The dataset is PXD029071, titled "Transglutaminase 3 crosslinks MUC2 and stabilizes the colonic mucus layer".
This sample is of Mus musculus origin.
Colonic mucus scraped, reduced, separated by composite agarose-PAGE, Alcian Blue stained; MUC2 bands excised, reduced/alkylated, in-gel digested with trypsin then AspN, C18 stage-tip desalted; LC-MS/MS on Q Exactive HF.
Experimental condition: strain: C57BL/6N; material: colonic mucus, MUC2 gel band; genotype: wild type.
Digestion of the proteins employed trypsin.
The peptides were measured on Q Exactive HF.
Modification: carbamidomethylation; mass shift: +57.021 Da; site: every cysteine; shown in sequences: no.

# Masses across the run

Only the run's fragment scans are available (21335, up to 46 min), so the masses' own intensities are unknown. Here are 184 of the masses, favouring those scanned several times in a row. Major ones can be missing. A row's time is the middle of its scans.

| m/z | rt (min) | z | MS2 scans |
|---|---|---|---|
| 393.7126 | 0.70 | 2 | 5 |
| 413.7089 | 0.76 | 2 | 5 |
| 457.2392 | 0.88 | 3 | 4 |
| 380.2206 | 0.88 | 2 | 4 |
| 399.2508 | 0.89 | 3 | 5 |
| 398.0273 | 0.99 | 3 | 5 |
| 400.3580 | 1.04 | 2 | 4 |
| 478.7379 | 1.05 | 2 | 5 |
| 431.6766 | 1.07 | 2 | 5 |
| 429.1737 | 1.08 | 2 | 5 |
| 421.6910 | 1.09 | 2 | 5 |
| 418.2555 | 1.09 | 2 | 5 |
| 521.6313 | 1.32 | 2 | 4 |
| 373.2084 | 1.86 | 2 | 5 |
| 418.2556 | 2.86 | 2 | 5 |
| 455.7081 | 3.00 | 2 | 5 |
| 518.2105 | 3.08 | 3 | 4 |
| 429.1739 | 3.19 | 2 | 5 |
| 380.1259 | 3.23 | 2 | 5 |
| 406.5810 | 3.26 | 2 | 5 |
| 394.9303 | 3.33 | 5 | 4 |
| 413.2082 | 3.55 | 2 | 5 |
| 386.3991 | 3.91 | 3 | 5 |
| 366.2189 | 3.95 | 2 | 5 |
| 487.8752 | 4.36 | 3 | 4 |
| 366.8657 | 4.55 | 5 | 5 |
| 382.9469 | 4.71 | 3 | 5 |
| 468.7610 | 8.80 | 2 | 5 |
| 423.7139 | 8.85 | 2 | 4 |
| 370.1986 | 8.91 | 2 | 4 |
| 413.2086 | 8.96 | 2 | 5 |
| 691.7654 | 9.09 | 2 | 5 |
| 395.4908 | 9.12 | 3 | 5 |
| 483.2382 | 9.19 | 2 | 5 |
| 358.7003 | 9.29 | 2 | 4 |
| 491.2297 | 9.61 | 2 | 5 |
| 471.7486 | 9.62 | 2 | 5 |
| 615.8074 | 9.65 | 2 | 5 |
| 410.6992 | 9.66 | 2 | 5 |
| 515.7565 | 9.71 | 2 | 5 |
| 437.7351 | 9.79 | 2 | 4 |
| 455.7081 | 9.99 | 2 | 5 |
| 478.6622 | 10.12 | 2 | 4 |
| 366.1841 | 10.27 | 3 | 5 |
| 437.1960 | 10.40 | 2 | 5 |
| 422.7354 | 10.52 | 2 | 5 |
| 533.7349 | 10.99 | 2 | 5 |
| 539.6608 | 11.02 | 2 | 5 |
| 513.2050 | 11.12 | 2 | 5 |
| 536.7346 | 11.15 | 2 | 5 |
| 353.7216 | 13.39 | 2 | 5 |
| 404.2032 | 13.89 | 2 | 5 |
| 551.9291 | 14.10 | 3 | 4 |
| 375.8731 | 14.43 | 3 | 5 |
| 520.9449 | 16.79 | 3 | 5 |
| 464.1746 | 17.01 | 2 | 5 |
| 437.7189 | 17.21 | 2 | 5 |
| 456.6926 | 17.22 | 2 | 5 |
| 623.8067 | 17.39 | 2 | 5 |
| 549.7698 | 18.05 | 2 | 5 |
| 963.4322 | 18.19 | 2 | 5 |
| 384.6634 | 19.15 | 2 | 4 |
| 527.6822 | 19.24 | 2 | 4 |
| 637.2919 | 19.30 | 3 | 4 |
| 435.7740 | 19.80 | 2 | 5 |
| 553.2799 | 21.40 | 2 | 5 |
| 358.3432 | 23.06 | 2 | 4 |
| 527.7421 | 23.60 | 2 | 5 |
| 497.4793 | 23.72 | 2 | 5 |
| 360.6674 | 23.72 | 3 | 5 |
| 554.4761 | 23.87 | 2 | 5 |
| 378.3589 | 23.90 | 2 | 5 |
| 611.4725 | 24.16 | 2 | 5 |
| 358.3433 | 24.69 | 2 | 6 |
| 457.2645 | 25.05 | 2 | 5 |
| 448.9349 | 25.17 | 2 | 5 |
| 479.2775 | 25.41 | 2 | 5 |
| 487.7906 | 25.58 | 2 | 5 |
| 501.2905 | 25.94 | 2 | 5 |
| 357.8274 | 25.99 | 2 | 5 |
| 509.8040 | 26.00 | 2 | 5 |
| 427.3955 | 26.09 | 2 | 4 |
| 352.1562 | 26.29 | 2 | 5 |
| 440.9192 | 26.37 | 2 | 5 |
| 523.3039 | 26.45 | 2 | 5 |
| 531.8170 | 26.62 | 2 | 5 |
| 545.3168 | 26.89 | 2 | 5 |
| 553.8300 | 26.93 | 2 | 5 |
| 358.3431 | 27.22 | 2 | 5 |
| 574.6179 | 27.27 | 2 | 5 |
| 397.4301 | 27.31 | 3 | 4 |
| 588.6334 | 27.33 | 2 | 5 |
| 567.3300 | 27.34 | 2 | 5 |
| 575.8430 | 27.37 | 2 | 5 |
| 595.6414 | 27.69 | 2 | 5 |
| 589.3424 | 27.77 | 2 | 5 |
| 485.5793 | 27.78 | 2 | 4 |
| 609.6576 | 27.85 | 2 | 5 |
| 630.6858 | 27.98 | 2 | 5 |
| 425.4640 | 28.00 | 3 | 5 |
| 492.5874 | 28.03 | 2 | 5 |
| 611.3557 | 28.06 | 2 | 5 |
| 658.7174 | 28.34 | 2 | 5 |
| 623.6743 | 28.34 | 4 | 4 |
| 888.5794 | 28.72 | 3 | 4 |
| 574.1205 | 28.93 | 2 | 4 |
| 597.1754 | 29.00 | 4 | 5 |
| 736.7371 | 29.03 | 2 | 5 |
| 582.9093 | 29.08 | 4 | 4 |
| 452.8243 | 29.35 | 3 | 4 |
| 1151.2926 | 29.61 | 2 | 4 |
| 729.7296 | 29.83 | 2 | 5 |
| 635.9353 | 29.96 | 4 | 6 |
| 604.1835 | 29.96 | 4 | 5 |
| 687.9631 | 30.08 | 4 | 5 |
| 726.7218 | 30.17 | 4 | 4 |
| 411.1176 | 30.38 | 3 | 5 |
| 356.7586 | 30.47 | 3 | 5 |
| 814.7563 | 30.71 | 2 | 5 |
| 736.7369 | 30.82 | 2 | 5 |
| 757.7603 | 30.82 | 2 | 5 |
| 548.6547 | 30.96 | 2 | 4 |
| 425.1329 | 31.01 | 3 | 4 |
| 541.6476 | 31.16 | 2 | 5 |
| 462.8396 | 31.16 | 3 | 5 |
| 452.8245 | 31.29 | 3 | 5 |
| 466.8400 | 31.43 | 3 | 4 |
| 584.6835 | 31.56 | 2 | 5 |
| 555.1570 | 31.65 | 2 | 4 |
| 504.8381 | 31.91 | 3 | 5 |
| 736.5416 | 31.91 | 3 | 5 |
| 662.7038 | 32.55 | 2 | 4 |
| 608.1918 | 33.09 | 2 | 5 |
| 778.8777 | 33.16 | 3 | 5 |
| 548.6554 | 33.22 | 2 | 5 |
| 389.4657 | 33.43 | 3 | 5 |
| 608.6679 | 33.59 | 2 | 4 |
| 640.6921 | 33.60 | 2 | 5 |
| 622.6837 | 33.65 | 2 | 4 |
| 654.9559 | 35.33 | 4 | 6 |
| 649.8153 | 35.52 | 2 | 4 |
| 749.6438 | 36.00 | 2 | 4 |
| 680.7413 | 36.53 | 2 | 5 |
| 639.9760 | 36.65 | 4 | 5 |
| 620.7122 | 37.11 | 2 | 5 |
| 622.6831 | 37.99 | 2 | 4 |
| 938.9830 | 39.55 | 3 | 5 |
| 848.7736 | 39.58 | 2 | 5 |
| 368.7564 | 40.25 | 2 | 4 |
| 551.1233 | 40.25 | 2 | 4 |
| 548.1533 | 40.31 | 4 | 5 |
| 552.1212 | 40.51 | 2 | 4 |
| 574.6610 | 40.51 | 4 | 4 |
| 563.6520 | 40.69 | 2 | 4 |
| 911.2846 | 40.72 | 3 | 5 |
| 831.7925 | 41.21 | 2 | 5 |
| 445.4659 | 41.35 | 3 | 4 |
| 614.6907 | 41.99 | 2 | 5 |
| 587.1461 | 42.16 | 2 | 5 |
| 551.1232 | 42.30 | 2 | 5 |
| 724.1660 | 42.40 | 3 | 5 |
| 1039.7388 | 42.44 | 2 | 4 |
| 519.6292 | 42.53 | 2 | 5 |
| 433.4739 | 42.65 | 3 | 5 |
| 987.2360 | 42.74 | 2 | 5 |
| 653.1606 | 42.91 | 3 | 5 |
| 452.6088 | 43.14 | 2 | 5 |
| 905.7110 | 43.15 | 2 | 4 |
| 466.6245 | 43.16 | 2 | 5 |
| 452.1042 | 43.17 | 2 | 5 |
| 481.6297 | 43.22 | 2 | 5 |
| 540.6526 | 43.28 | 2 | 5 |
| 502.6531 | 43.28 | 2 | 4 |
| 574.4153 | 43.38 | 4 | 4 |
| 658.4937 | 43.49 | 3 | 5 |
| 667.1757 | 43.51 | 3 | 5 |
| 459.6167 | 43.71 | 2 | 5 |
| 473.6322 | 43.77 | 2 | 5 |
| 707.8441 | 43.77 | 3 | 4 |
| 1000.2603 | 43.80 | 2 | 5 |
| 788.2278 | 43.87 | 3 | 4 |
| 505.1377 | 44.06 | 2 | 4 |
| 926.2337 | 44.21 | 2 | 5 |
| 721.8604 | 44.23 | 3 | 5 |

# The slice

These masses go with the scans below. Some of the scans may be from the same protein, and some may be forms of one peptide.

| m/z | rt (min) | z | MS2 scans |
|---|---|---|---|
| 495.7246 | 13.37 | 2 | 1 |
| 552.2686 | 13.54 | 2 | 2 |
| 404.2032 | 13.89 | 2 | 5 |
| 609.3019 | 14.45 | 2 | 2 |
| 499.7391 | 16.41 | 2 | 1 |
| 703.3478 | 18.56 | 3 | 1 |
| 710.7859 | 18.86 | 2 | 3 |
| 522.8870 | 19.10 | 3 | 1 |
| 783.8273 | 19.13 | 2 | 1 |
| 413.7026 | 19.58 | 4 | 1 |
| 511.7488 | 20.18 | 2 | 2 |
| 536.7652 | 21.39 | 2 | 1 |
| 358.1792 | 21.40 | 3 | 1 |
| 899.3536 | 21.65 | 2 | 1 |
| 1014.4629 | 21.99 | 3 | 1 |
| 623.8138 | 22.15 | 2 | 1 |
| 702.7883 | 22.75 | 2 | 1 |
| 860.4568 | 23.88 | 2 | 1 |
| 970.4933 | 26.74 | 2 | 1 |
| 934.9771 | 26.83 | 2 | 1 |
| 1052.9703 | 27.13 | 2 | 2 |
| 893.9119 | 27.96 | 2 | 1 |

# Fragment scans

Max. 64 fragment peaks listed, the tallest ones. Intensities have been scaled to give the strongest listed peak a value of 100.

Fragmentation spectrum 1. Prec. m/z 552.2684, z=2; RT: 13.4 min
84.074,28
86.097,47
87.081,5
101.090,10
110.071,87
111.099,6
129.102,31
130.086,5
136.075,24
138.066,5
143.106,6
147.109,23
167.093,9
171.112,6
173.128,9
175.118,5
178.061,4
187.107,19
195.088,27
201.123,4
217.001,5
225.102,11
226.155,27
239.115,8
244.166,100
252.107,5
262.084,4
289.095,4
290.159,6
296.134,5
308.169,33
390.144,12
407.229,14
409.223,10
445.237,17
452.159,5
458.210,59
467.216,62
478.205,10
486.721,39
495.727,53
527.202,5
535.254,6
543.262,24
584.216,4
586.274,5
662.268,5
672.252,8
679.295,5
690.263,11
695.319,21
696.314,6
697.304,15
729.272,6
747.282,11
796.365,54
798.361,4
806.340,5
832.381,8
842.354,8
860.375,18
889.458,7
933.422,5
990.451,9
Leading candidate: IGHTCQYPK 99%
Protein: Mucin-2 (Muc2, Q80Z19)
Fragment matches: y2 = 244.166 | y3 = 407.229 | y5 = 695.319 | y6 = 796.365 | y7 = 933.422 | y7++ = 467.216 | y8 = 990.451 | y8++ = 495.727 | b2 = 171.112 | b3 = 308.169 | b4 = 409.223 | b6 = 697.304 | b7 = 860.375 | y1-H2O = 129.102 | y1-NH3 = 130.086 | y2-H2O = 226.155 | y7-H2O++ = 458.210 | y8-H2O++ = 486.721 | b3-H2O = 290.159 | b6-H2O = 679.295 | b7-H2O = 842.354 | a7 = 832.381 | precursor-H2O++ = 543.262 | internal-GH-CO = 167.093 | internal-GH = 195.088 | internal-HT = 239.115 | internal-TC = 262.084 | internal-CQ = 289.095 | internal-GHT = 296.134 | internal-TCQ = 390.144 | internal-CQY = 452.159 | internal-HTCQ = 527.202 | imm(L/I) = 86.097 | imm(H) = 110.071 | imm(Y) = 136.075

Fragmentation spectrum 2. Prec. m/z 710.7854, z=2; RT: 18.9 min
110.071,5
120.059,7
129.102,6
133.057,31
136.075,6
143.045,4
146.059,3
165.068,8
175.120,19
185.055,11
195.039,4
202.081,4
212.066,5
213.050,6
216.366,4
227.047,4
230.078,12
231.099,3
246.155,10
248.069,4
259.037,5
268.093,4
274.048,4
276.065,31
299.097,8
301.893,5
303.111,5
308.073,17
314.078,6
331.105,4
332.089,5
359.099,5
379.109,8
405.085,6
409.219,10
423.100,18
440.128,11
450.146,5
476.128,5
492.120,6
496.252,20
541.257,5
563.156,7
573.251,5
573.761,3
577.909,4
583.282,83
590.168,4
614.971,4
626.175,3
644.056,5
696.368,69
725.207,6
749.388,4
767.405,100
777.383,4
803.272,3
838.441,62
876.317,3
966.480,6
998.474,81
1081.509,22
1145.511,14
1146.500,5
Leading candidate: DCM[+15.9949]CAALSSYAR 99%
Protein: Mucin-2 (Muc2, Q80Z19)
Fragment matches: y1 = 175.120 | y2 = 246.155 | y3 = 409.219 | y4 = 496.252 | y5 = 583.282 | y6 = 696.368 | y7 = 767.405 | y8 = 838.441 | y9 = 998.474 | y10 = 1145.511 | b2 = 276.065 | b3 = 423.100 | b6 = 725.207 | y7-H2O = 749.388 | y10-CH4SO = 1081.509 | b3-CH4SO = 359.099 | b3-H2O = 405.085 | b5-CH4SO = 590.168 | a2 = 248.069 | internal-CAA = 303.111 | internal-CM[+15.9949] = 308.073 | internal-M[+15.9949]CA = 379.109 | internal-M[+15.9949]CAA = 450.146 | imm(Y) = 136.075

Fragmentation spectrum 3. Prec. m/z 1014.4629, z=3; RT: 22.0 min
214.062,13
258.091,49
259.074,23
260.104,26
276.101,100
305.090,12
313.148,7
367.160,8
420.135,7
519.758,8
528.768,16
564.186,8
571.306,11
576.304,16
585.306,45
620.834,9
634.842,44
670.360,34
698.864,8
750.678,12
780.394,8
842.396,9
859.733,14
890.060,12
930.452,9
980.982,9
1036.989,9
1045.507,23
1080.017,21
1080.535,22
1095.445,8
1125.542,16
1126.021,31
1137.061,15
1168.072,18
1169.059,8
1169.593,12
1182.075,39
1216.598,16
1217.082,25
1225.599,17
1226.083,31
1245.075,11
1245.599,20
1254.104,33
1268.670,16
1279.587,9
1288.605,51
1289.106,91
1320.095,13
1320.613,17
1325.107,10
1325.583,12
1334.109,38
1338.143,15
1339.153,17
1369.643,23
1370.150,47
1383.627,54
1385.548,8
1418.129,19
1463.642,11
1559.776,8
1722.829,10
Leading candidate: KPRPTSCQTLVAGYYHTECISGCVCP 99%
Protein: Mucin-2 (Muc2, Q80Z19)
Fragment matches: y2 = 276.101 | b9++ = 528.768 | b10 = 1169.593 | b10++ = 585.306 | b11 = 1268.670 | b11++ = 634.842 | b12++ = 670.360 | b13++ = 698.864 | b14 = 1559.776 | b14++ = 780.394 | b15 = 1722.829 | b16++ = 930.452 | b17++ = 980.982 | b18++ = 1045.507 | b19++ = 1125.542 | b20++ = 1182.075 | b21++ = 1225.599 | b22++ = 1254.104 | b23++ = 1334.109 | b24++ = 1383.627 | b25++ = 1463.642 | y2-H2O = 258.091 | b9-H2O++ = 519.758 | b10-H2O++ = 576.304 | b18-NH3++ = 1036.989 | b21-H2O++ = 1216.598 | b21-NH3++ = 1217.082 | b22-H2O++ = 1245.075 | b22-NH3++ = 1245.599 | b23-H2O++ = 1325.107 | b23-NH3++ = 1325.583 | internal-CV = 260.104 | internal-SGC = 305.090 | internal-CVC = 420.135

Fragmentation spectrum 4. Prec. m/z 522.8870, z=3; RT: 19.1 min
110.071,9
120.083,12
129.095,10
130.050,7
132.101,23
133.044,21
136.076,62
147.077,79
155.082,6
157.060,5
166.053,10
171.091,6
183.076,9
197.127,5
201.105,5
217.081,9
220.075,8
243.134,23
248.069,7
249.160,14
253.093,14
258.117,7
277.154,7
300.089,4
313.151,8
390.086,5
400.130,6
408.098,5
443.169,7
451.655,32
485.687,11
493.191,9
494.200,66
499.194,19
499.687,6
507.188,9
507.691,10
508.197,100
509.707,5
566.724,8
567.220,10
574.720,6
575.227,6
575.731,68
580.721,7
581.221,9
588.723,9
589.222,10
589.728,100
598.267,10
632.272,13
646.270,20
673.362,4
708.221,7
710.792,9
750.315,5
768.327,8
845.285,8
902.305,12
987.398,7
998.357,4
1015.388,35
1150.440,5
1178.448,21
Leading candidate: CSCYHHGLYLEAG 99%
Protein: Mucin-2 (Muc2, Q80Z19)
Fragment matches: y2 = 147.077 | b2 = 248.069 | b3 = 408.098 | b5 = 708.221 | b6 = 845.285 | b7 = 902.305 | b7++ = 451.655 | b8 = 1015.388 | b8++ = 508.197 | b9 = 1178.448 | b9++ = 589.728 | b10++ = 646.270 | b11++ = 710.792 | b3-H2O = 390.086 | b8-H2O++ = 499.194 | b9-H2O++ = 580.721 | a1 = 133.044 | a2 = 220.075 | a8 = 987.398 | internal-LE = 243.134 | internal-LY-CO = 249.160 | internal-LY = 277.154 | imm(H) = 110.071 | imm(Y) = 136.076 | b9-H2O++ isotope = 581.221

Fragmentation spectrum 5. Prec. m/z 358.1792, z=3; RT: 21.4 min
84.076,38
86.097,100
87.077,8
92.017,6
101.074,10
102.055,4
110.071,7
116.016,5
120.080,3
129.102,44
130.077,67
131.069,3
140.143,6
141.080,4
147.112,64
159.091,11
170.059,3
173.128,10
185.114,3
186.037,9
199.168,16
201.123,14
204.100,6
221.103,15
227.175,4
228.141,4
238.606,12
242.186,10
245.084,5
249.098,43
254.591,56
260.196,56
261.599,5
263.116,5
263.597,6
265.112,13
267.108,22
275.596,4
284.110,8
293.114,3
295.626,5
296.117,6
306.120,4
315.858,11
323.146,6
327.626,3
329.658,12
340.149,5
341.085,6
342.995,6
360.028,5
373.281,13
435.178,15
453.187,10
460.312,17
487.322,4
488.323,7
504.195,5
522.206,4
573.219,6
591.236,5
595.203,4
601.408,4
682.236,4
Leading candidate: EHWCSLLK 99%
Protein: Mucin-2 (Muc2, Q80Z19)
Fragment matches: y1 = 147.112 | y2 = 260.196 | y3 = 373.281 | y4 = 460.312 | b2 = 267.108 | b3 = 453.187 | y1-H2O = 129.102 | y2-H2O = 242.186 | b2-H2O = 249.098 | b3-H2O = 435.178 | b4-H2O = 595.203 | b5-H2O = 682.236 | a1 = 102.055 | internal-SL-CO = 173.128 | internal-SL = 201.123 | internal-LL = 227.175 | imm(L/I) = 86.097 | imm(H) = 110.071 | imm(W) = 159.091

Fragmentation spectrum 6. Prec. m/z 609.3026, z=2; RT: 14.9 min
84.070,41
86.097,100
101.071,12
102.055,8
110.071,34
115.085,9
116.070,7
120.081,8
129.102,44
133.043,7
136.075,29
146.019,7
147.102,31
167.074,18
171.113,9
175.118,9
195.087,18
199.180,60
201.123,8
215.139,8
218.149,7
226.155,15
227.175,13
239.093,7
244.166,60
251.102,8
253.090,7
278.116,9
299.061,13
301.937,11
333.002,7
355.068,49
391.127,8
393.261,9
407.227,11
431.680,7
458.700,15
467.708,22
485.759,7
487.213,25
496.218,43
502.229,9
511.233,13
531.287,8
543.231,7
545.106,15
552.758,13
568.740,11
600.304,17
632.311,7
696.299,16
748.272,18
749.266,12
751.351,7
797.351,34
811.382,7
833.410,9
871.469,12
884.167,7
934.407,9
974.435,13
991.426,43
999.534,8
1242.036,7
Relative to scan 1, this peptide measures about 114.07 Da heavier. Shared peaks include that scan's y2 and y3. Moved by the same mass, divided by the ion's charge: that scan's b6 to 811.382 (b7 here), b7 to 974.435 (b8 here), y8++ to 552.758 (y9++ here).
Leading candidate: LIGHTCQ[+0.9840]YPK 99%
Protein: Mucin-2 (Muc2, Q80Z19)
Fragment matches: y2 = 244.166 | y3 = 407.227 | y5 = 696.299 | y6 = 797.351 | y7 = 934.407 | y7++ = 467.708 | y8 = 991.426 | y8++ = 496.218 | y9++ = 552.758 | b2 = 227.175 | b7 = 811.382 | b8 = 974.435 | y1-H2O = 129.102 | y2-H2O = 226.155 | y7-H2O++ = 458.700 | y8-H2O++ = 487.213 | a2 = 199.180 | precursor-H2O++ = 600.304 | internal-IG = 171.113 | internal-GH = 195.087 | internal-TCQ[+0.9840] = 391.127 | imm(L/I) = 86.097 | imm(H) = 110.071 | imm(C(cam)) = 133.043 | imm(Y) = 136.075

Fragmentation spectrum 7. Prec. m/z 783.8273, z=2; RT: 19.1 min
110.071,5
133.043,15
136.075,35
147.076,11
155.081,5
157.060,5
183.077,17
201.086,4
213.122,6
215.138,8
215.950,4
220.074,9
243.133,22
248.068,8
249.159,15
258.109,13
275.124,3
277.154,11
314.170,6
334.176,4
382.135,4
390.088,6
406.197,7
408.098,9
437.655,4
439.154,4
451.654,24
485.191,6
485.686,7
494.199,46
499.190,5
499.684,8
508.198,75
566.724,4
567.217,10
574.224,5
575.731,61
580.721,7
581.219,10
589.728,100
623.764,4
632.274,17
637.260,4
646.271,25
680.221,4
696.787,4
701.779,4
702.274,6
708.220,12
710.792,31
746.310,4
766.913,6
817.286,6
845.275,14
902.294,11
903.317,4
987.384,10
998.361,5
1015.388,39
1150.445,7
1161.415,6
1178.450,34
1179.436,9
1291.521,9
The same neutral mass as scan 4, at another charge and at about the same time. Recurring here: scan 4's b7++, b8, b8++, b9, b9++, b10++, b11++ and y2.
Leading candidate: CSCYHHGLYLEAG 99%
Protein: Mucin-2 (Muc2, Q80Z19)
Fragment matches: y2 = 147.076 | b2 = 248.068 | b3 = 408.098 | b5 = 708.220 | b6 = 845.275 | b7 = 902.294 | b7++ = 451.654 | b8 = 1015.388 | b8++ = 508.198 | b9 = 1178.450 | b9++ = 589.728 | b10 = 1291.521 | b10++ = 646.271 | b11++ = 710.792 | b12++ = 746.310 | y3-H2O = 258.109 | b3-H2O = 390.088 | b8-H2O++ = 499.190 | b9-H2O++ = 580.721 | b10-H2O++ = 637.260 | b11-H2O++ = 701.779 | a1 = 133.043 | a2 = 220.074 | a6 = 817.286 | a8 = 987.384 | a9 = 1150.445 | internal-EA-H2O = 183.077 | internal-EA = 201.086 | internal-LE-CO = 215.138 | internal-LE = 243.133 | internal-LY-CO = 249.159 | internal-HH = 275.124 | internal-LY = 277.154 | internal-LEA = 314.170 | internal-GLY = 334.176 | internal-YLE = 406.197 | imm(H) = 110.071 | imm(Y) = 136.075

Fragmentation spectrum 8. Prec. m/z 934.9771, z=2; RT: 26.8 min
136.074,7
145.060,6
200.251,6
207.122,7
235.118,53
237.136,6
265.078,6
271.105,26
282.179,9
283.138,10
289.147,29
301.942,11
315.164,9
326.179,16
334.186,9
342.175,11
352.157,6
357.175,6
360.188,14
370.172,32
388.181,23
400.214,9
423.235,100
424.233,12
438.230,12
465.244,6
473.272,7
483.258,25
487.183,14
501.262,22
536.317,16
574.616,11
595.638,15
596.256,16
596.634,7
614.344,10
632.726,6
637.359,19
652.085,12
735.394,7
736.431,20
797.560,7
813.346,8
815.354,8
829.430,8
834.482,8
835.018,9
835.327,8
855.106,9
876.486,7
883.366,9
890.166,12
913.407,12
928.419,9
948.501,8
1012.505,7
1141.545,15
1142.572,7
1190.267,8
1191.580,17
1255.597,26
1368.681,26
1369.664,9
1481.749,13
Leading candidate: SGGSVLLNEM[+15.9949]EVTLPHVA 99%
Protein: Mucin-2 (Muc2, Q80Z19)
Fragment matches: y3 = 326.179 | y4 = 423.235 | y5 = 536.317 | y6 = 637.359 | y7 = 736.431 | y9 = 1012.505 | y10 = 1141.545 | y11 = 1255.597 | y12 = 1368.681 | y13 = 1481.749 | b2 = 145.060 | b5 = 388.181 | b6 = 501.262 | b7 = 614.344 | b4-H2O = 271.105 | b5-H2O = 370.172 | b6-H2O = 483.258 | a5 = 360.188 | a6 = 473.272 | internal-PH-CO = 207.122 | internal-PH = 235.118 | internal-PHV = 334.186 | internal-LNE = 357.175

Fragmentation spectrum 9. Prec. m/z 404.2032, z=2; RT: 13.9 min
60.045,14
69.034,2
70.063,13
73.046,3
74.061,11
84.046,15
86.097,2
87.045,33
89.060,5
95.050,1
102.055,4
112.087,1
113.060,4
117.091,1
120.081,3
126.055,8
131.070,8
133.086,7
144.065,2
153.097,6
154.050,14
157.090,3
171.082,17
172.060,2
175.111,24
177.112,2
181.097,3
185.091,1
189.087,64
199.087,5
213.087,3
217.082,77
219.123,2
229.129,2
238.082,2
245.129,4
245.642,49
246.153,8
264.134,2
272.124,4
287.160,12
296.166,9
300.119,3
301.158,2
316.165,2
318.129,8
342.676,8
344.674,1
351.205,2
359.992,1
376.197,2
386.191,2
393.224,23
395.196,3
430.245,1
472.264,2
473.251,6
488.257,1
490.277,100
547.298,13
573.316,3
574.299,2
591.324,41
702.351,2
Leading candidate: SETPFAR 80%
Protein: Mucin-2 (Muc2, Q80Z19), if the peptide is right
Fragment matches: y2 = 246.153 | y3 = 393.224 | y4 = 490.277 | y4++ = 245.642 | y5 = 591.324 | y5++ = 296.166 | b2 = 217.082 | b3 = 318.129 | y2-NH3 = 229.129 | y3-NH3 = 376.197 | y4-H2O = 472.264 | y4-NH3 = 473.251 | y5-H2O = 573.316 | y5-NH3 = 574.299 | y5-H2O++ = 287.160 | y6-H2O = 702.351 | b3-H2O = 300.119 | a1 = 60.045 | a2 = 189.087 | precursor-H2O++ = 395.196 | internal-PF = 245.129 | internal-PFA = 316.165 | imm(P) = 70.063 | imm(T) = 74.061 | imm(E) = 102.055 | imm(R-NH3) = 112.087 | imm(F) = 120.081

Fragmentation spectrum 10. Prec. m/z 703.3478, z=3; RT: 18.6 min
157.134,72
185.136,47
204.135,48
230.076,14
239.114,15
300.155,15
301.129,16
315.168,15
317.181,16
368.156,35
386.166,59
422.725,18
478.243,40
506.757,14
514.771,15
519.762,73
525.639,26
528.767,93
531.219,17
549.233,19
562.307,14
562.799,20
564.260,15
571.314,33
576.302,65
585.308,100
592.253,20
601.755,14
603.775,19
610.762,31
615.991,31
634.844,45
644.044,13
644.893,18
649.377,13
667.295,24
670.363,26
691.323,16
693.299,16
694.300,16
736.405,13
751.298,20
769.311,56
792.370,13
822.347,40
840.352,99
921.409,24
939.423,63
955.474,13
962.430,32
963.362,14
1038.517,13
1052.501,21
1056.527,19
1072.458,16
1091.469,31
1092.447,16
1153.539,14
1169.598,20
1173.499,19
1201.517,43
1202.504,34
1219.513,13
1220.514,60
Relative to scan 3, this peptide measures about 933.35 Da lighter. Recurring here: that scan's b9++, b10, b10++, b11++ and b12++.
Leading candidate: KPRPTSCQTLVAGYYHTE 90%
Protein: Mucin-2 (Muc2, Q80Z19)
Fragment matches: y3 = 386.166 | y4 = 549.233 | y6 = 769.311 | y7 = 840.352 | y8 = 939.423 | y9 = 1052.501 | y10 = 1153.539 | b8 = 955.474 | b8++ = 478.243 | b9 = 1056.527 | b9++ = 528.767 | b10 = 1169.598 | b10++ = 585.308 | b11++ = 634.844 | b12++ = 670.363 | y3-H2O = 368.156 | y4-H2O = 531.219 | y6-H2O = 751.298 | y7-H2O = 822.347 | y8-H2O = 921.409 | b6-H2O = 649.377 | b9-H2O = 1038.517 | b9-H2O++ = 519.762 | b10-H2O++ = 576.302 | internal-HT = 239.114 | internal-YH = 301.129

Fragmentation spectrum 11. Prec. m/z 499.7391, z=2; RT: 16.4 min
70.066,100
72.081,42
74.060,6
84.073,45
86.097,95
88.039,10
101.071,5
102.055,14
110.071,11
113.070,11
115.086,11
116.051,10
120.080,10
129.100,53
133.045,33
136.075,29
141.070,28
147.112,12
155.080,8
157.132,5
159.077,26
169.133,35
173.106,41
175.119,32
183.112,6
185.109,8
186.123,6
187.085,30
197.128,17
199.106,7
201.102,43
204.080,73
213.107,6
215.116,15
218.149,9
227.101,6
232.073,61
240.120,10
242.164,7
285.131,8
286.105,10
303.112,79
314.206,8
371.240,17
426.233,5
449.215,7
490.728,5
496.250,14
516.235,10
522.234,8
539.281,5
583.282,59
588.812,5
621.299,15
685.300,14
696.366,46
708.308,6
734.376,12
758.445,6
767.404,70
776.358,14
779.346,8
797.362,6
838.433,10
Against scan 2, the neutral mass is about 422.09 Da lighter. Recurring here: that scan's y1, y4, y5, y6, y7 and y8. Moved by the same mass: scan 2's b6 to 303.112 (b3 here).
Leading candidate: CAALSSYAR 99%
Protein: Mucin-2 (Muc2, Q80Z19)
Fragment matches: y1 = 175.119 | y4 = 496.250 | y5 = 583.282 | y6 = 696.366 | y7 = 767.404 | y8 = 838.433 | b2 = 232.073 | b3 = 303.112 | a1 = 133.045 | a2 = 204.080 | imm(L/I) = 86.097 | imm(Y) = 136.075

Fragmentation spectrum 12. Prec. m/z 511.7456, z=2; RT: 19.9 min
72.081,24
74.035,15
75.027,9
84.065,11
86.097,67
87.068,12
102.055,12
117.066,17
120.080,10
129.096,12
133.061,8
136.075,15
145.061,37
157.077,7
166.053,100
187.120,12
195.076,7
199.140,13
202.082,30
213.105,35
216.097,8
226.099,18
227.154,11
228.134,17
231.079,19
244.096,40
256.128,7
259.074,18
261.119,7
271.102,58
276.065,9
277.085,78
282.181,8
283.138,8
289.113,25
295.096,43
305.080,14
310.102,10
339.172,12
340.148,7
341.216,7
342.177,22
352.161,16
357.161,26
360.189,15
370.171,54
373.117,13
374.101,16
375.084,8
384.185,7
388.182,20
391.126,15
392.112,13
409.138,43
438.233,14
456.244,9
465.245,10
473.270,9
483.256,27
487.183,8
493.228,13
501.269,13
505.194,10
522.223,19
Against scan 8, this peptide measures about 846.46 Da lighter. Recurring here: that scan's b2, b5 and b6. Shifted by that mass: that scan's y11 to 409.138 (y3 here), y12 to 522.223 (y4 here).
Leading candidate: SGGSVLLNEM[+15.9949] 99%
Protein: Mucin-2 (Muc2, Q80Z19)
Fragment matches: y1 = 166.053 | y2 = 295.096 | y3 = 409.138 | y4 = 522.223 | b2 = 145.061 | b3 = 202.082 | b4 = 289.113 | b5 = 388.182 | b6 = 501.269 | y2-H2O = 277.085 | y3-H2O = 391.126 | y3-NH3 = 392.112 | y4-NH3 = 505.194 | b4-H2O = 271.102 | b5-H2O = 370.171 | b6-H2O = 483.256 | a2 = 117.066 | a4 = 261.119 | a5 = 360.189 | a6 = 473.270 | internal-LN = 228.134 | internal-LLN = 341.216 | imm(V) = 72.081 | imm(L/I) = 86.097 | imm(E) = 102.055

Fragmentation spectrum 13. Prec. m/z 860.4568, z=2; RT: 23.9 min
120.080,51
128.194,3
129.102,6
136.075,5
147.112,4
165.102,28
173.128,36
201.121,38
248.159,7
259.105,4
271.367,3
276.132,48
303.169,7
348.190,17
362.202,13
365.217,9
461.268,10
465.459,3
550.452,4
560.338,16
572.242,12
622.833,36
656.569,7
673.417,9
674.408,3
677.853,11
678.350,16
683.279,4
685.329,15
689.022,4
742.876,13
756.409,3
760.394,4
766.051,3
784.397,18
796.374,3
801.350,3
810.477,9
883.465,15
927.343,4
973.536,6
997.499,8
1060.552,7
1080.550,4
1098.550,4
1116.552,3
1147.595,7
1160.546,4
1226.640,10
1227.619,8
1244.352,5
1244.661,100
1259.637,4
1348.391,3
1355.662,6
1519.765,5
Leading candidate: SIFQPSSYHIVVNTK 99%
Protein: Mucin-2 (Muc2, Q80Z19)
Fragment matches: y1 = 147.112 | y2 = 248.159 | y3 = 362.202 | y4 = 461.268 | y5 = 560.338 | y6 = 673.417 | y7 = 810.477 | y8 = 973.536 | y10 = 1147.595 | y11 = 1244.661 | y11++ = 622.833 | y13 = 1519.765 | y13++ = 760.394 | b2 = 201.121 | b3 = 348.190 | b10 = 1160.546 | b11 = 1259.637 | y1-H2O = 129.102 | y11-H2O = 1226.640 | y11-NH3 = 1227.619 | y12-H2O++ = 677.853 | y12-NH3++ = 678.350 | a2 = 173.128 | internal-FQ = 276.132 | internal-PSSYH = 572.242 | internal-PSSYHI = 685.329 | imm(F) = 120.080 | imm(Y) = 136.075

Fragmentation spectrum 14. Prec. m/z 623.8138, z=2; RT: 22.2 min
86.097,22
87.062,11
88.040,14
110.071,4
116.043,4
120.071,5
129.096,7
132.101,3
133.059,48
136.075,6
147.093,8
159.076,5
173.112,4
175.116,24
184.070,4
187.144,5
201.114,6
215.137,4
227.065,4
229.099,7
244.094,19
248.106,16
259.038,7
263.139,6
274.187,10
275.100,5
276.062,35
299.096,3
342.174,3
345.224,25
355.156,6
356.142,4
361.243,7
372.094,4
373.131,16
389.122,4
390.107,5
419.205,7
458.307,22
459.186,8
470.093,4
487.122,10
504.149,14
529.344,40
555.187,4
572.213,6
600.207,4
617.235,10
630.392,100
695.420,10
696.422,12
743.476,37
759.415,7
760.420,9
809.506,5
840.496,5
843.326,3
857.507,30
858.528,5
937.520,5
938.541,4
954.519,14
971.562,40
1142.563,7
Leading candidate: DCNNLTALAVR 99%
Protein: Mucin-2 (Muc2, Q80Z19)
Fragment matches: y1 = 175.116 | y2 = 274.187 | y3 = 345.224 | y4 = 458.307 | y5 = 529.344 | y6 = 630.392 | y7 = 743.476 | y9 = 971.562 | b2 = 276.062 | b3 = 390.107 | b4 = 504.149 | b5 = 617.235 | y8-NH3 = 840.496 | b3-H2O = 372.094 | b4-NH3 = 487.122 | b5-NH3 = 600.207 | a1 = 88.040 | internal-LT-CO = 187.144 | internal-LT = 215.137 | internal-NNL = 342.174 | internal-CNN = 389.122 | imm(L/I) = 86.097

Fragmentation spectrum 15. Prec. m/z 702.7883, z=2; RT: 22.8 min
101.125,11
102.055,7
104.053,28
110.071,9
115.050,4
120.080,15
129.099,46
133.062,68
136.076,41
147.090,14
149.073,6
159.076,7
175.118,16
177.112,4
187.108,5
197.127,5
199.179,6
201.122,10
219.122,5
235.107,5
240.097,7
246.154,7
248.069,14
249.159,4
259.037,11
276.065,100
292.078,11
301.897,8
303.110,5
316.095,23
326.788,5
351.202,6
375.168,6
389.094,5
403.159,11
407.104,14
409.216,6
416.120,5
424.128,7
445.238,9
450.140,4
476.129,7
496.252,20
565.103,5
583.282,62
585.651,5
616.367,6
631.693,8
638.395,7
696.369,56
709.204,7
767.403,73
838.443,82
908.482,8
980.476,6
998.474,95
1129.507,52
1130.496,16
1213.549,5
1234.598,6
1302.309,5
Compared with scan 2, this peptide measures about 15.99 Da lighter. Shared peaks include that scan's y2, y3, y4, y5, y6, y7, y8 and y9. Shifted by that mass: that scan's b3 to 407.104, b6 to 709.204, y10 to 1129.507.
Leading candidate: DCMCAALSSYAR 99%
Protein: Mucin-2 (Muc2, Q80Z19)
Fragment matches: y1 = 175.118 | y2 = 246.154 | y3 = 409.216 | y4 = 496.252 | y5 = 583.282 | y6 = 696.369 | y7 = 767.403 | y8 = 838.443 | y9 = 998.474 | y10 = 1129.507 | b2 = 276.065 | b3 = 407.104 | b6 = 709.204 | y9-H2O = 980.476 | b3-H2O = 389.094 | a2 = 248.069 | internal-LS = 201.122 | internal-YA = 235.107 | internal-CM = 292.078 | internal-CAA = 303.110 | imm(M) = 104.053 | imm(Y) = 136.076

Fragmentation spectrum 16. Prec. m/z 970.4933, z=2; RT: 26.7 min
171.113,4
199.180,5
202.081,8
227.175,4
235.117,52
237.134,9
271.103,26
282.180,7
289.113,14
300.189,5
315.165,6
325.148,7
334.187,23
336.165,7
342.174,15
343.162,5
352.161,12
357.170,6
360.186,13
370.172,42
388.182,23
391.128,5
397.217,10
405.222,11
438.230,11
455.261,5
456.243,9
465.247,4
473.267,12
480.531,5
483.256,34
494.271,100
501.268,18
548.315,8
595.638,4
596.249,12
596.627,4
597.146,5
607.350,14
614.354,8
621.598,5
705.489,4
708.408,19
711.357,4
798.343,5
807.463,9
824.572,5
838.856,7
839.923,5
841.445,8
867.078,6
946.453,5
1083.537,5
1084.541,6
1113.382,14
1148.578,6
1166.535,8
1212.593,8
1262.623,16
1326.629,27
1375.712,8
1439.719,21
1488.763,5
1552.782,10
Compared with scan 8, the neutral mass is about 71.03 Da heavier. Recurring here: that scan's b5, b6 and b7. Moved by the same mass: scan 8's y3 to 397.217 (y4 here), y4 to 494.271 (y5 here), y5 to 607.350 (y6 here), y6 to 708.408 (y7 here), y7 to 807.463 (y8 here).
Leading candidate: SGGSVLLNEM[+15.9949]EVTLPHVAA 99%
Protein: Mucin-2 (Muc2, Q80Z19)
Fragment matches: y4 = 397.217 | y5 = 494.271 | y6 = 607.350 | y7 = 708.408 | y8 = 807.463 | y10 = 1083.537 | y11 = 1212.593 | y12 = 1326.629 | y13 = 1439.719 | y14 = 1552.782 | b3 = 202.081 | b4 = 289.113 | b5 = 388.182 | b6 = 501.268 | b7 = 614.354 | y13-CH4SO = 1375.712 | b4-H2O = 271.103 | b5-H2O = 370.172 | b6-H2O = 483.256 | b8-NH3 = 711.357 | a5 = 360.186 | a6 = 473.267 | internal-VA = 171.113 | internal-LL-CO = 199.180 | internal-LL = 227.175 | internal-PH = 235.117 | internal-HV = 237.134 | internal-SVL-H2O = 282.180 | internal-SVL = 300.189 | internal-PHV = 334.187 | internal-NEM[+15.9949] = 391.128 | internal-PHVA = 405.222 | y10 isotope = 1084.541

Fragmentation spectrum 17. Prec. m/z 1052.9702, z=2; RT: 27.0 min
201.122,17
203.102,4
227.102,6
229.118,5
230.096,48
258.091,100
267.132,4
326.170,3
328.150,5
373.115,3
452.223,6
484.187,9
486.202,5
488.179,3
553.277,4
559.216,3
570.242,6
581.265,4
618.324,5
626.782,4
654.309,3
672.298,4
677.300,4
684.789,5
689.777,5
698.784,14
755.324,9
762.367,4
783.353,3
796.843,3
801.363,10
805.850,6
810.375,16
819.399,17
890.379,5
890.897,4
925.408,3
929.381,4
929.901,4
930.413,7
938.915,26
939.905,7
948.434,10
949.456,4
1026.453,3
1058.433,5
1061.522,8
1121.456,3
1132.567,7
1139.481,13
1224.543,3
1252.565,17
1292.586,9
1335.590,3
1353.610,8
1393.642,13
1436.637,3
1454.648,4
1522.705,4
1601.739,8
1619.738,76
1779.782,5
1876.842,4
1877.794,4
Leading candidate: DLPCPETCALEGGSHITTF 99%
Protein: Mucin-2 (Muc2, Q80Z19)
Fragment matches: y2 = 267.132 | y5 = 618.324 | y7 = 762.367 | y8 = 819.399 | y9 = 948.434 | y10 = 1061.522 | y11 = 1132.567 | y12 = 1292.586 | y13 = 1393.642 | y14 = 1522.705 | y15 = 1619.738 | y15++ = 810.375 | y16 = 1779.782 | y16++ = 890.379 | y17 = 1876.842 | y17++ = 938.915 | b2 = 229.118 | b3 = 326.170 | b4 = 486.202 | y9-H2O = 930.413 | y15-H2O = 1601.739 | y15-H2O++ = 801.363 | y17-H2O++ = 929.901 | b10-H2O = 1139.481 | a2 = 201.122 | internal-TT = 203.102 | internal-PE = 227.102 | internal-PC-CO = 230.096 | internal-PC = 258.091 | internal-PET = 328.150 | internal-PCPE = 484.187 | internal-CPET = 488.179 | internal-PETCA = 559.216 | internal-PETCAL = 672.298

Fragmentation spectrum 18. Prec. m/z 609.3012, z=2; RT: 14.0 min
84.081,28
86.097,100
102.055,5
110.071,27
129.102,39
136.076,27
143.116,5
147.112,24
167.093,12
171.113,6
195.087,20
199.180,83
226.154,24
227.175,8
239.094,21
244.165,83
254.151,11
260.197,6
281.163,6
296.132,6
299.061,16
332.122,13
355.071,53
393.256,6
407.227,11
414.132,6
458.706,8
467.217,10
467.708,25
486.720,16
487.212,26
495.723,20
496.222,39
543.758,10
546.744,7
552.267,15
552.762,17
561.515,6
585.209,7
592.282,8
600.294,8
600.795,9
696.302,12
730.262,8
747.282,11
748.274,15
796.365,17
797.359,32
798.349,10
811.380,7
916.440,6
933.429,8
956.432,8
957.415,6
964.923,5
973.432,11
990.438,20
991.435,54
The same precursor as scan 6. Recurring here: that scan's y2, y3, y5, y6, y7++, y8, y8++ and y9++.
Leading candidate: LIGHTCQ[+0.9840]YPK 98%
Protein: Mucin-2 (Muc2, Q80Z19)
Fragment matches: y1 = 147.112 | y2 = 244.165 | y3 = 407.227 | y5 = 696.302 | y6 = 797.359 | y7++ = 467.708 | y8 = 991.435 | y8++ = 496.222 | y9++ = 552.762 | b2 = 227.175 | b7 = 811.380 | y1-H2O = 129.102 | y2-H2O = 226.154 | y7-H2O++ = 458.706 | y8-H2O = 973.432 | y8-H2O++ = 487.212 | y9-H2O++ = 543.758 | b8-H2O = 956.432 | b8-NH3 = 957.415 | a2 = 199.180 | precursor-H2O++ = 600.294 | precursor-NH3++ = 600.795 | internal-IG-CO = 143.116 | internal-GH-CO = 167.093 | internal-IG = 171.113 | internal-GH = 195.087 | imm(K-NH3) = 84.081 | imm(L/I) = 86.097 | imm(H) = 110.071 | imm(Y) = 136.076

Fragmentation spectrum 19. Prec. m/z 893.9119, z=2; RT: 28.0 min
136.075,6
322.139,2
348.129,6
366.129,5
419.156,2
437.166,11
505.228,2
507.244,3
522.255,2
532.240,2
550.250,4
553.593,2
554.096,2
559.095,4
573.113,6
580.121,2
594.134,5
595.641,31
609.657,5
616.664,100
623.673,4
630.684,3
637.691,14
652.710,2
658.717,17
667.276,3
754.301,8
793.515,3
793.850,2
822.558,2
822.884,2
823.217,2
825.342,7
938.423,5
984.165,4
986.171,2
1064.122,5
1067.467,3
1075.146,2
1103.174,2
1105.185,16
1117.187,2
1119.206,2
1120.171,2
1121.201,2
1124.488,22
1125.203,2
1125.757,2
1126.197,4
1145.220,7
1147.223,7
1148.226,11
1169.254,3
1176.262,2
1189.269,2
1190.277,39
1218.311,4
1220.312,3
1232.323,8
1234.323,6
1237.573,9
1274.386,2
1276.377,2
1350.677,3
Leading candidate: DSYALLGELASCGSTDK 99%
Protein: Mucin-2 (Muc2, Q80Z19)
Fragment matches: y5 = 507.244 | y6 = 667.276 | y7 = 754.301 | y8 = 825.342 | y9 = 938.423 | y10 = 1067.467 | y11 = 1124.488 | y12 = 1237.573 | b3 = 366.129 | b4 = 437.166 | b5 = 550.250 | b4-H2O = 419.156 | b5-H2O = 532.240 | a5 = 522.255 | internal-SYA = 322.139 | imm(Y) = 136.075

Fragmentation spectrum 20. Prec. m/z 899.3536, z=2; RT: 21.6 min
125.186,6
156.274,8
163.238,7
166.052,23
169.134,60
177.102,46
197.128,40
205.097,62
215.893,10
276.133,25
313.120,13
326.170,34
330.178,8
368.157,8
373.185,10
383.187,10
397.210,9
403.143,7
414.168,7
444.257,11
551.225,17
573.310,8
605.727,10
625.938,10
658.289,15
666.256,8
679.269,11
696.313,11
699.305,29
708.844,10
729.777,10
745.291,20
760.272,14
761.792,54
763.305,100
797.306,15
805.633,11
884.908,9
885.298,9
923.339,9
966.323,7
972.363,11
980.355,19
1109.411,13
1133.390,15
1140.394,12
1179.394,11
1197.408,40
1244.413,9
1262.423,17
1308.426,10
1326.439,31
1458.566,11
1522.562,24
Leading candidate: GFAPVEGCGCPDHTFM[+15.9949] 99%
Protein: Mucin-2 (Muc2, Q80Z19)
Fragment matches: y1 = 166.052 | y2 = 313.120 | y3 = 414.168 | y4 = 551.225 | y5 = 666.256 | y6 = 763.305 | y7 = 923.339 | y8 = 980.355 | y9 = 1140.394 | y10 = 1197.408 | y11 = 1326.439 | y13 = 1522.562 | y13++ = 761.792 | y14++ = 797.306 | b2 = 205.097 | b3 = 276.133 | b4 = 373.185 | y6-CH4SO = 699.305 | y6-H2O = 745.291 | y10-H2O = 1179.394 | y11-H2O = 1308.426 | y13-CH4SO = 1458.566 | a2 = 177.102 | internal-PV-CO = 169.134 | internal-PV = 197.128 | internal-PVE = 326.170 | internal-APVE = 397.210

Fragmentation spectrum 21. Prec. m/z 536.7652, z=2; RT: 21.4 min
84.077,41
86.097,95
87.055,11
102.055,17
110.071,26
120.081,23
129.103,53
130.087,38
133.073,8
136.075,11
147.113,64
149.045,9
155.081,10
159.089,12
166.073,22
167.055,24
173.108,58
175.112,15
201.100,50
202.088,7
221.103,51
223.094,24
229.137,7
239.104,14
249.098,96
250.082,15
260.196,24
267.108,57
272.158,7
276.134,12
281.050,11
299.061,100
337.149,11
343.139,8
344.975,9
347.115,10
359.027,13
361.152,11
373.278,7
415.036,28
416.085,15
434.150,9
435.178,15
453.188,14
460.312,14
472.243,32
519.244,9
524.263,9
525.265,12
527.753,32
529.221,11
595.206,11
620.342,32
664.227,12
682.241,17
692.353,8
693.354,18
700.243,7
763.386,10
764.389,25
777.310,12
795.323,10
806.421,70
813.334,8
Same neutral mass as scan 5, in a different charge state and at about the same time. Recurring here: scan 5's b2, b3, y1, y2, y3 and y4.
Leading candidate: EHWCSLLK 99%
Protein: Mucin-2 (Muc2, Q80Z19)
Fragment matches: y1 = 147.113 | y2 = 260.196 | y3 = 373.278 | y4 = 460.312 | y5 = 620.342 | y6 = 806.421 | y7++ = 472.243 | b2 = 267.108 | b3 = 453.188 | b5 = 700.243 | b6 = 813.334 | y1-H2O = 129.103 | y1-NH3 = 130.087 | b2-H2O = 249.098 | b3-H2O = 435.178 | b4-H2O = 595.206 | b5-H2O = 682.241 | b6-H2O = 795.323 | a1 = 102.055 | internal-WC = 347.115 | internal-CSL = 361.152 | internal-WCS = 434.150 | imm(L/I) = 86.097 | imm(H) = 110.071

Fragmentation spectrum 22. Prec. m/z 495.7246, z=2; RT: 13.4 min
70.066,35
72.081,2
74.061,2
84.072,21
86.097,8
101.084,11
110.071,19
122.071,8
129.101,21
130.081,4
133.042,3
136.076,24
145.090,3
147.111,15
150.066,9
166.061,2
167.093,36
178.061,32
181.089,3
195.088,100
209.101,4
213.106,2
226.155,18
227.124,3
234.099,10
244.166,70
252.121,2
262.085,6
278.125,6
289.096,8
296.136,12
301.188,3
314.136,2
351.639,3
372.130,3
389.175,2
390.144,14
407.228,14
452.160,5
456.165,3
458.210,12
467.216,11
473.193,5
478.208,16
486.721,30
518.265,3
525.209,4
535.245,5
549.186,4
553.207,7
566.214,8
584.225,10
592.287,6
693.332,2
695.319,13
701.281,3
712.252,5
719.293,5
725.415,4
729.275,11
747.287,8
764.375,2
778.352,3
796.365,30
Against scan 1, this peptide measures about 113.09 Da lighter. Recurring here: scan 1's y2, y3, y5, y6 and y7++. Moved by the same mass: scan 1's b3 to 195.088 (b2 here), b4 to 296.136 (b3 here), b6 to 584.225 (b5 here), b7 to 747.287 (b6 here).
Leading candidate: GHTCQYPK 99%
Protein: Mucin-2 (Muc2, Q80Z19)
Fragment matches: y1 = 147.111 | y2 = 244.166 | y3 = 407.228 | y5 = 695.319 | y6 = 796.365 | y7++ = 467.216 | b2 = 195.088 | b3 = 296.136 | b4 = 456.165 | b5 = 584.225 | b6 = 747.287 | y1-H2O = 129.101 | y2-H2O = 226.155 | y4-NH3 = 518.265 | y6-H2O = 778.352 | y7-H2O++ = 458.210 | b3-H2O = 278.125 | b5-H2O = 566.214 | b6-H2O = 729.275 | a2 = 167.093 | a6 = 719.293 | precursor-H2O++ = 486.721 | internal-TC = 262.085 | internal-CQ = 289.096 | internal-TCQ = 390.144 | internal-CQY = 452.160 | internal-TCQY = 553.207 | imm(P) = 70.066 | imm(T) = 74.061 | imm(H) = 110.071 | imm(C(cam)) = 133.042 | imm(Y) = 136.076

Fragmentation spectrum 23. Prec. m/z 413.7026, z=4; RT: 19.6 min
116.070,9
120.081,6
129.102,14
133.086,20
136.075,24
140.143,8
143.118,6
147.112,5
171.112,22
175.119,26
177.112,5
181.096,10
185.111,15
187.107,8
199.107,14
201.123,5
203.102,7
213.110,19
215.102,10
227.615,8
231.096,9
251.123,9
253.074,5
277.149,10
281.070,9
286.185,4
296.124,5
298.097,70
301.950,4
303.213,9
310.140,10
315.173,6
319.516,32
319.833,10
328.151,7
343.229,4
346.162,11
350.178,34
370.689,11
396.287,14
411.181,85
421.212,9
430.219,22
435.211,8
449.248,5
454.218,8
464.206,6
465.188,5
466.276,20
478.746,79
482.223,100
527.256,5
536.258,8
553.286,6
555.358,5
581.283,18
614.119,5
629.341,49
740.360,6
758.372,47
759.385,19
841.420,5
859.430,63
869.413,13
Leading candidate: CHLAVDPTEYYKR 99%
Protein: Mucin-2 (Muc2, Q80Z19)
Fragment matches: y1 = 175.119 | y2 = 303.213 | y3 = 466.276 | y4 = 629.341 | y4++ = 315.173 | y6 = 859.430 | y6++ = 430.219 | y7++ = 478.746 | y8++ = 536.258 | b2 = 298.097 | b3 = 411.181 | b4 = 482.223 | b5 = 581.283 | y2-NH3 = 286.185 | y3-NH3 = 449.248 | y5-H2O++ = 370.689 | y6-H2O = 841.420 | y6-H2O++ = 421.212 | y8-H2O++ = 527.256 | b4-H2O = 464.206 | internal-AV-CO = 143.118 | internal-AV = 171.112 | internal-PT-H2O = 181.096 | internal-VD-CO = 187.107 | internal-PT = 199.107 | internal-TE-CO = 203.102 | internal-VD = 215.102 | internal-TE = 231.096 | internal-PTE-H2O = 310.140 | internal-PTE = 328.151 | imm(Y) = 136.075

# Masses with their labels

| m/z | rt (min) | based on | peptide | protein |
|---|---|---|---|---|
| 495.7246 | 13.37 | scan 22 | GHTCQYPK | Muc2 |
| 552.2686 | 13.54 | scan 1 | IGHTCQYPK | Muc2 |
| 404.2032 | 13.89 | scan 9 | SETPFAR (uncertain) | Muc2, if the peptide is right |
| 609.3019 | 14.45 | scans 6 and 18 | LIGHTCQ[+0.9840]YPK | Muc2 |
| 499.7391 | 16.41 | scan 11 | CAALSSYAR | Muc2 |
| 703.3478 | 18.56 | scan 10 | KPRPTSCQTLVAGYYHTE | Muc2 |
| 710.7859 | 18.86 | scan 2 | DCM[+15.9949]CAALSSYAR | Muc2 |
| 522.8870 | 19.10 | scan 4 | CSCYHHGLYLEAG | Muc2 |
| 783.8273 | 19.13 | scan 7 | CSCYHHGLYLEAG | Muc2 |
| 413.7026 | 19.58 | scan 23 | CHLAVDPTEYYKR | Muc2 |
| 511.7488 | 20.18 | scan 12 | SGGSVLLNEM[+15.9949] | Muc2 |
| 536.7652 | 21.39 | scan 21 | EHWCSLLK | Muc2 |
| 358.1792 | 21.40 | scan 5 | EHWCSLLK | Muc2 |
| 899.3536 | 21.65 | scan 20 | GFAPVEGCGCPDHTFM[+15.9949] | Muc2 |
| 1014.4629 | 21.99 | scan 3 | KPRPTSCQTLVAGYYHTECISGCVCP | Muc2 |
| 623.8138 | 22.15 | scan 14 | DCNNLTALAVR | Muc2 |
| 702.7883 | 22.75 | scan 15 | DCMCAALSSYAR | Muc2 |
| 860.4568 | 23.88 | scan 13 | SIFQPSSYHIVVNTK | Muc2 |
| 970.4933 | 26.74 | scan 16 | SGGSVLLNEM[+15.9949]EVTLPHVAA | Muc2 |
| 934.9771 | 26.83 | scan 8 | SGGSVLLNEM[+15.9949]EVTLPHVA | Muc2 |
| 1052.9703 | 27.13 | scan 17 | DLPCPETCALEGGSHITTF | Muc2 |
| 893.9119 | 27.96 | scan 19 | DSYALLGELASCGSTDK | Muc2 |

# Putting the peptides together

- Scans 1, 2, 3, 4, 5, 6, 7, 8, 10, 11, 12, 13, 14, 15, 16, 17, 18, 19, 20, 21, 22 and 23: 18 peptides of Mucin-2 (Muc2, Q80Z19). These scans cover residues 382-400, 422-438, 460-478, 481-495, 583-590, 599-611, 624-635, 689-704, 716-728, 752-761 and 765-801 of its 4576 residues. Scan 9 may belong here too.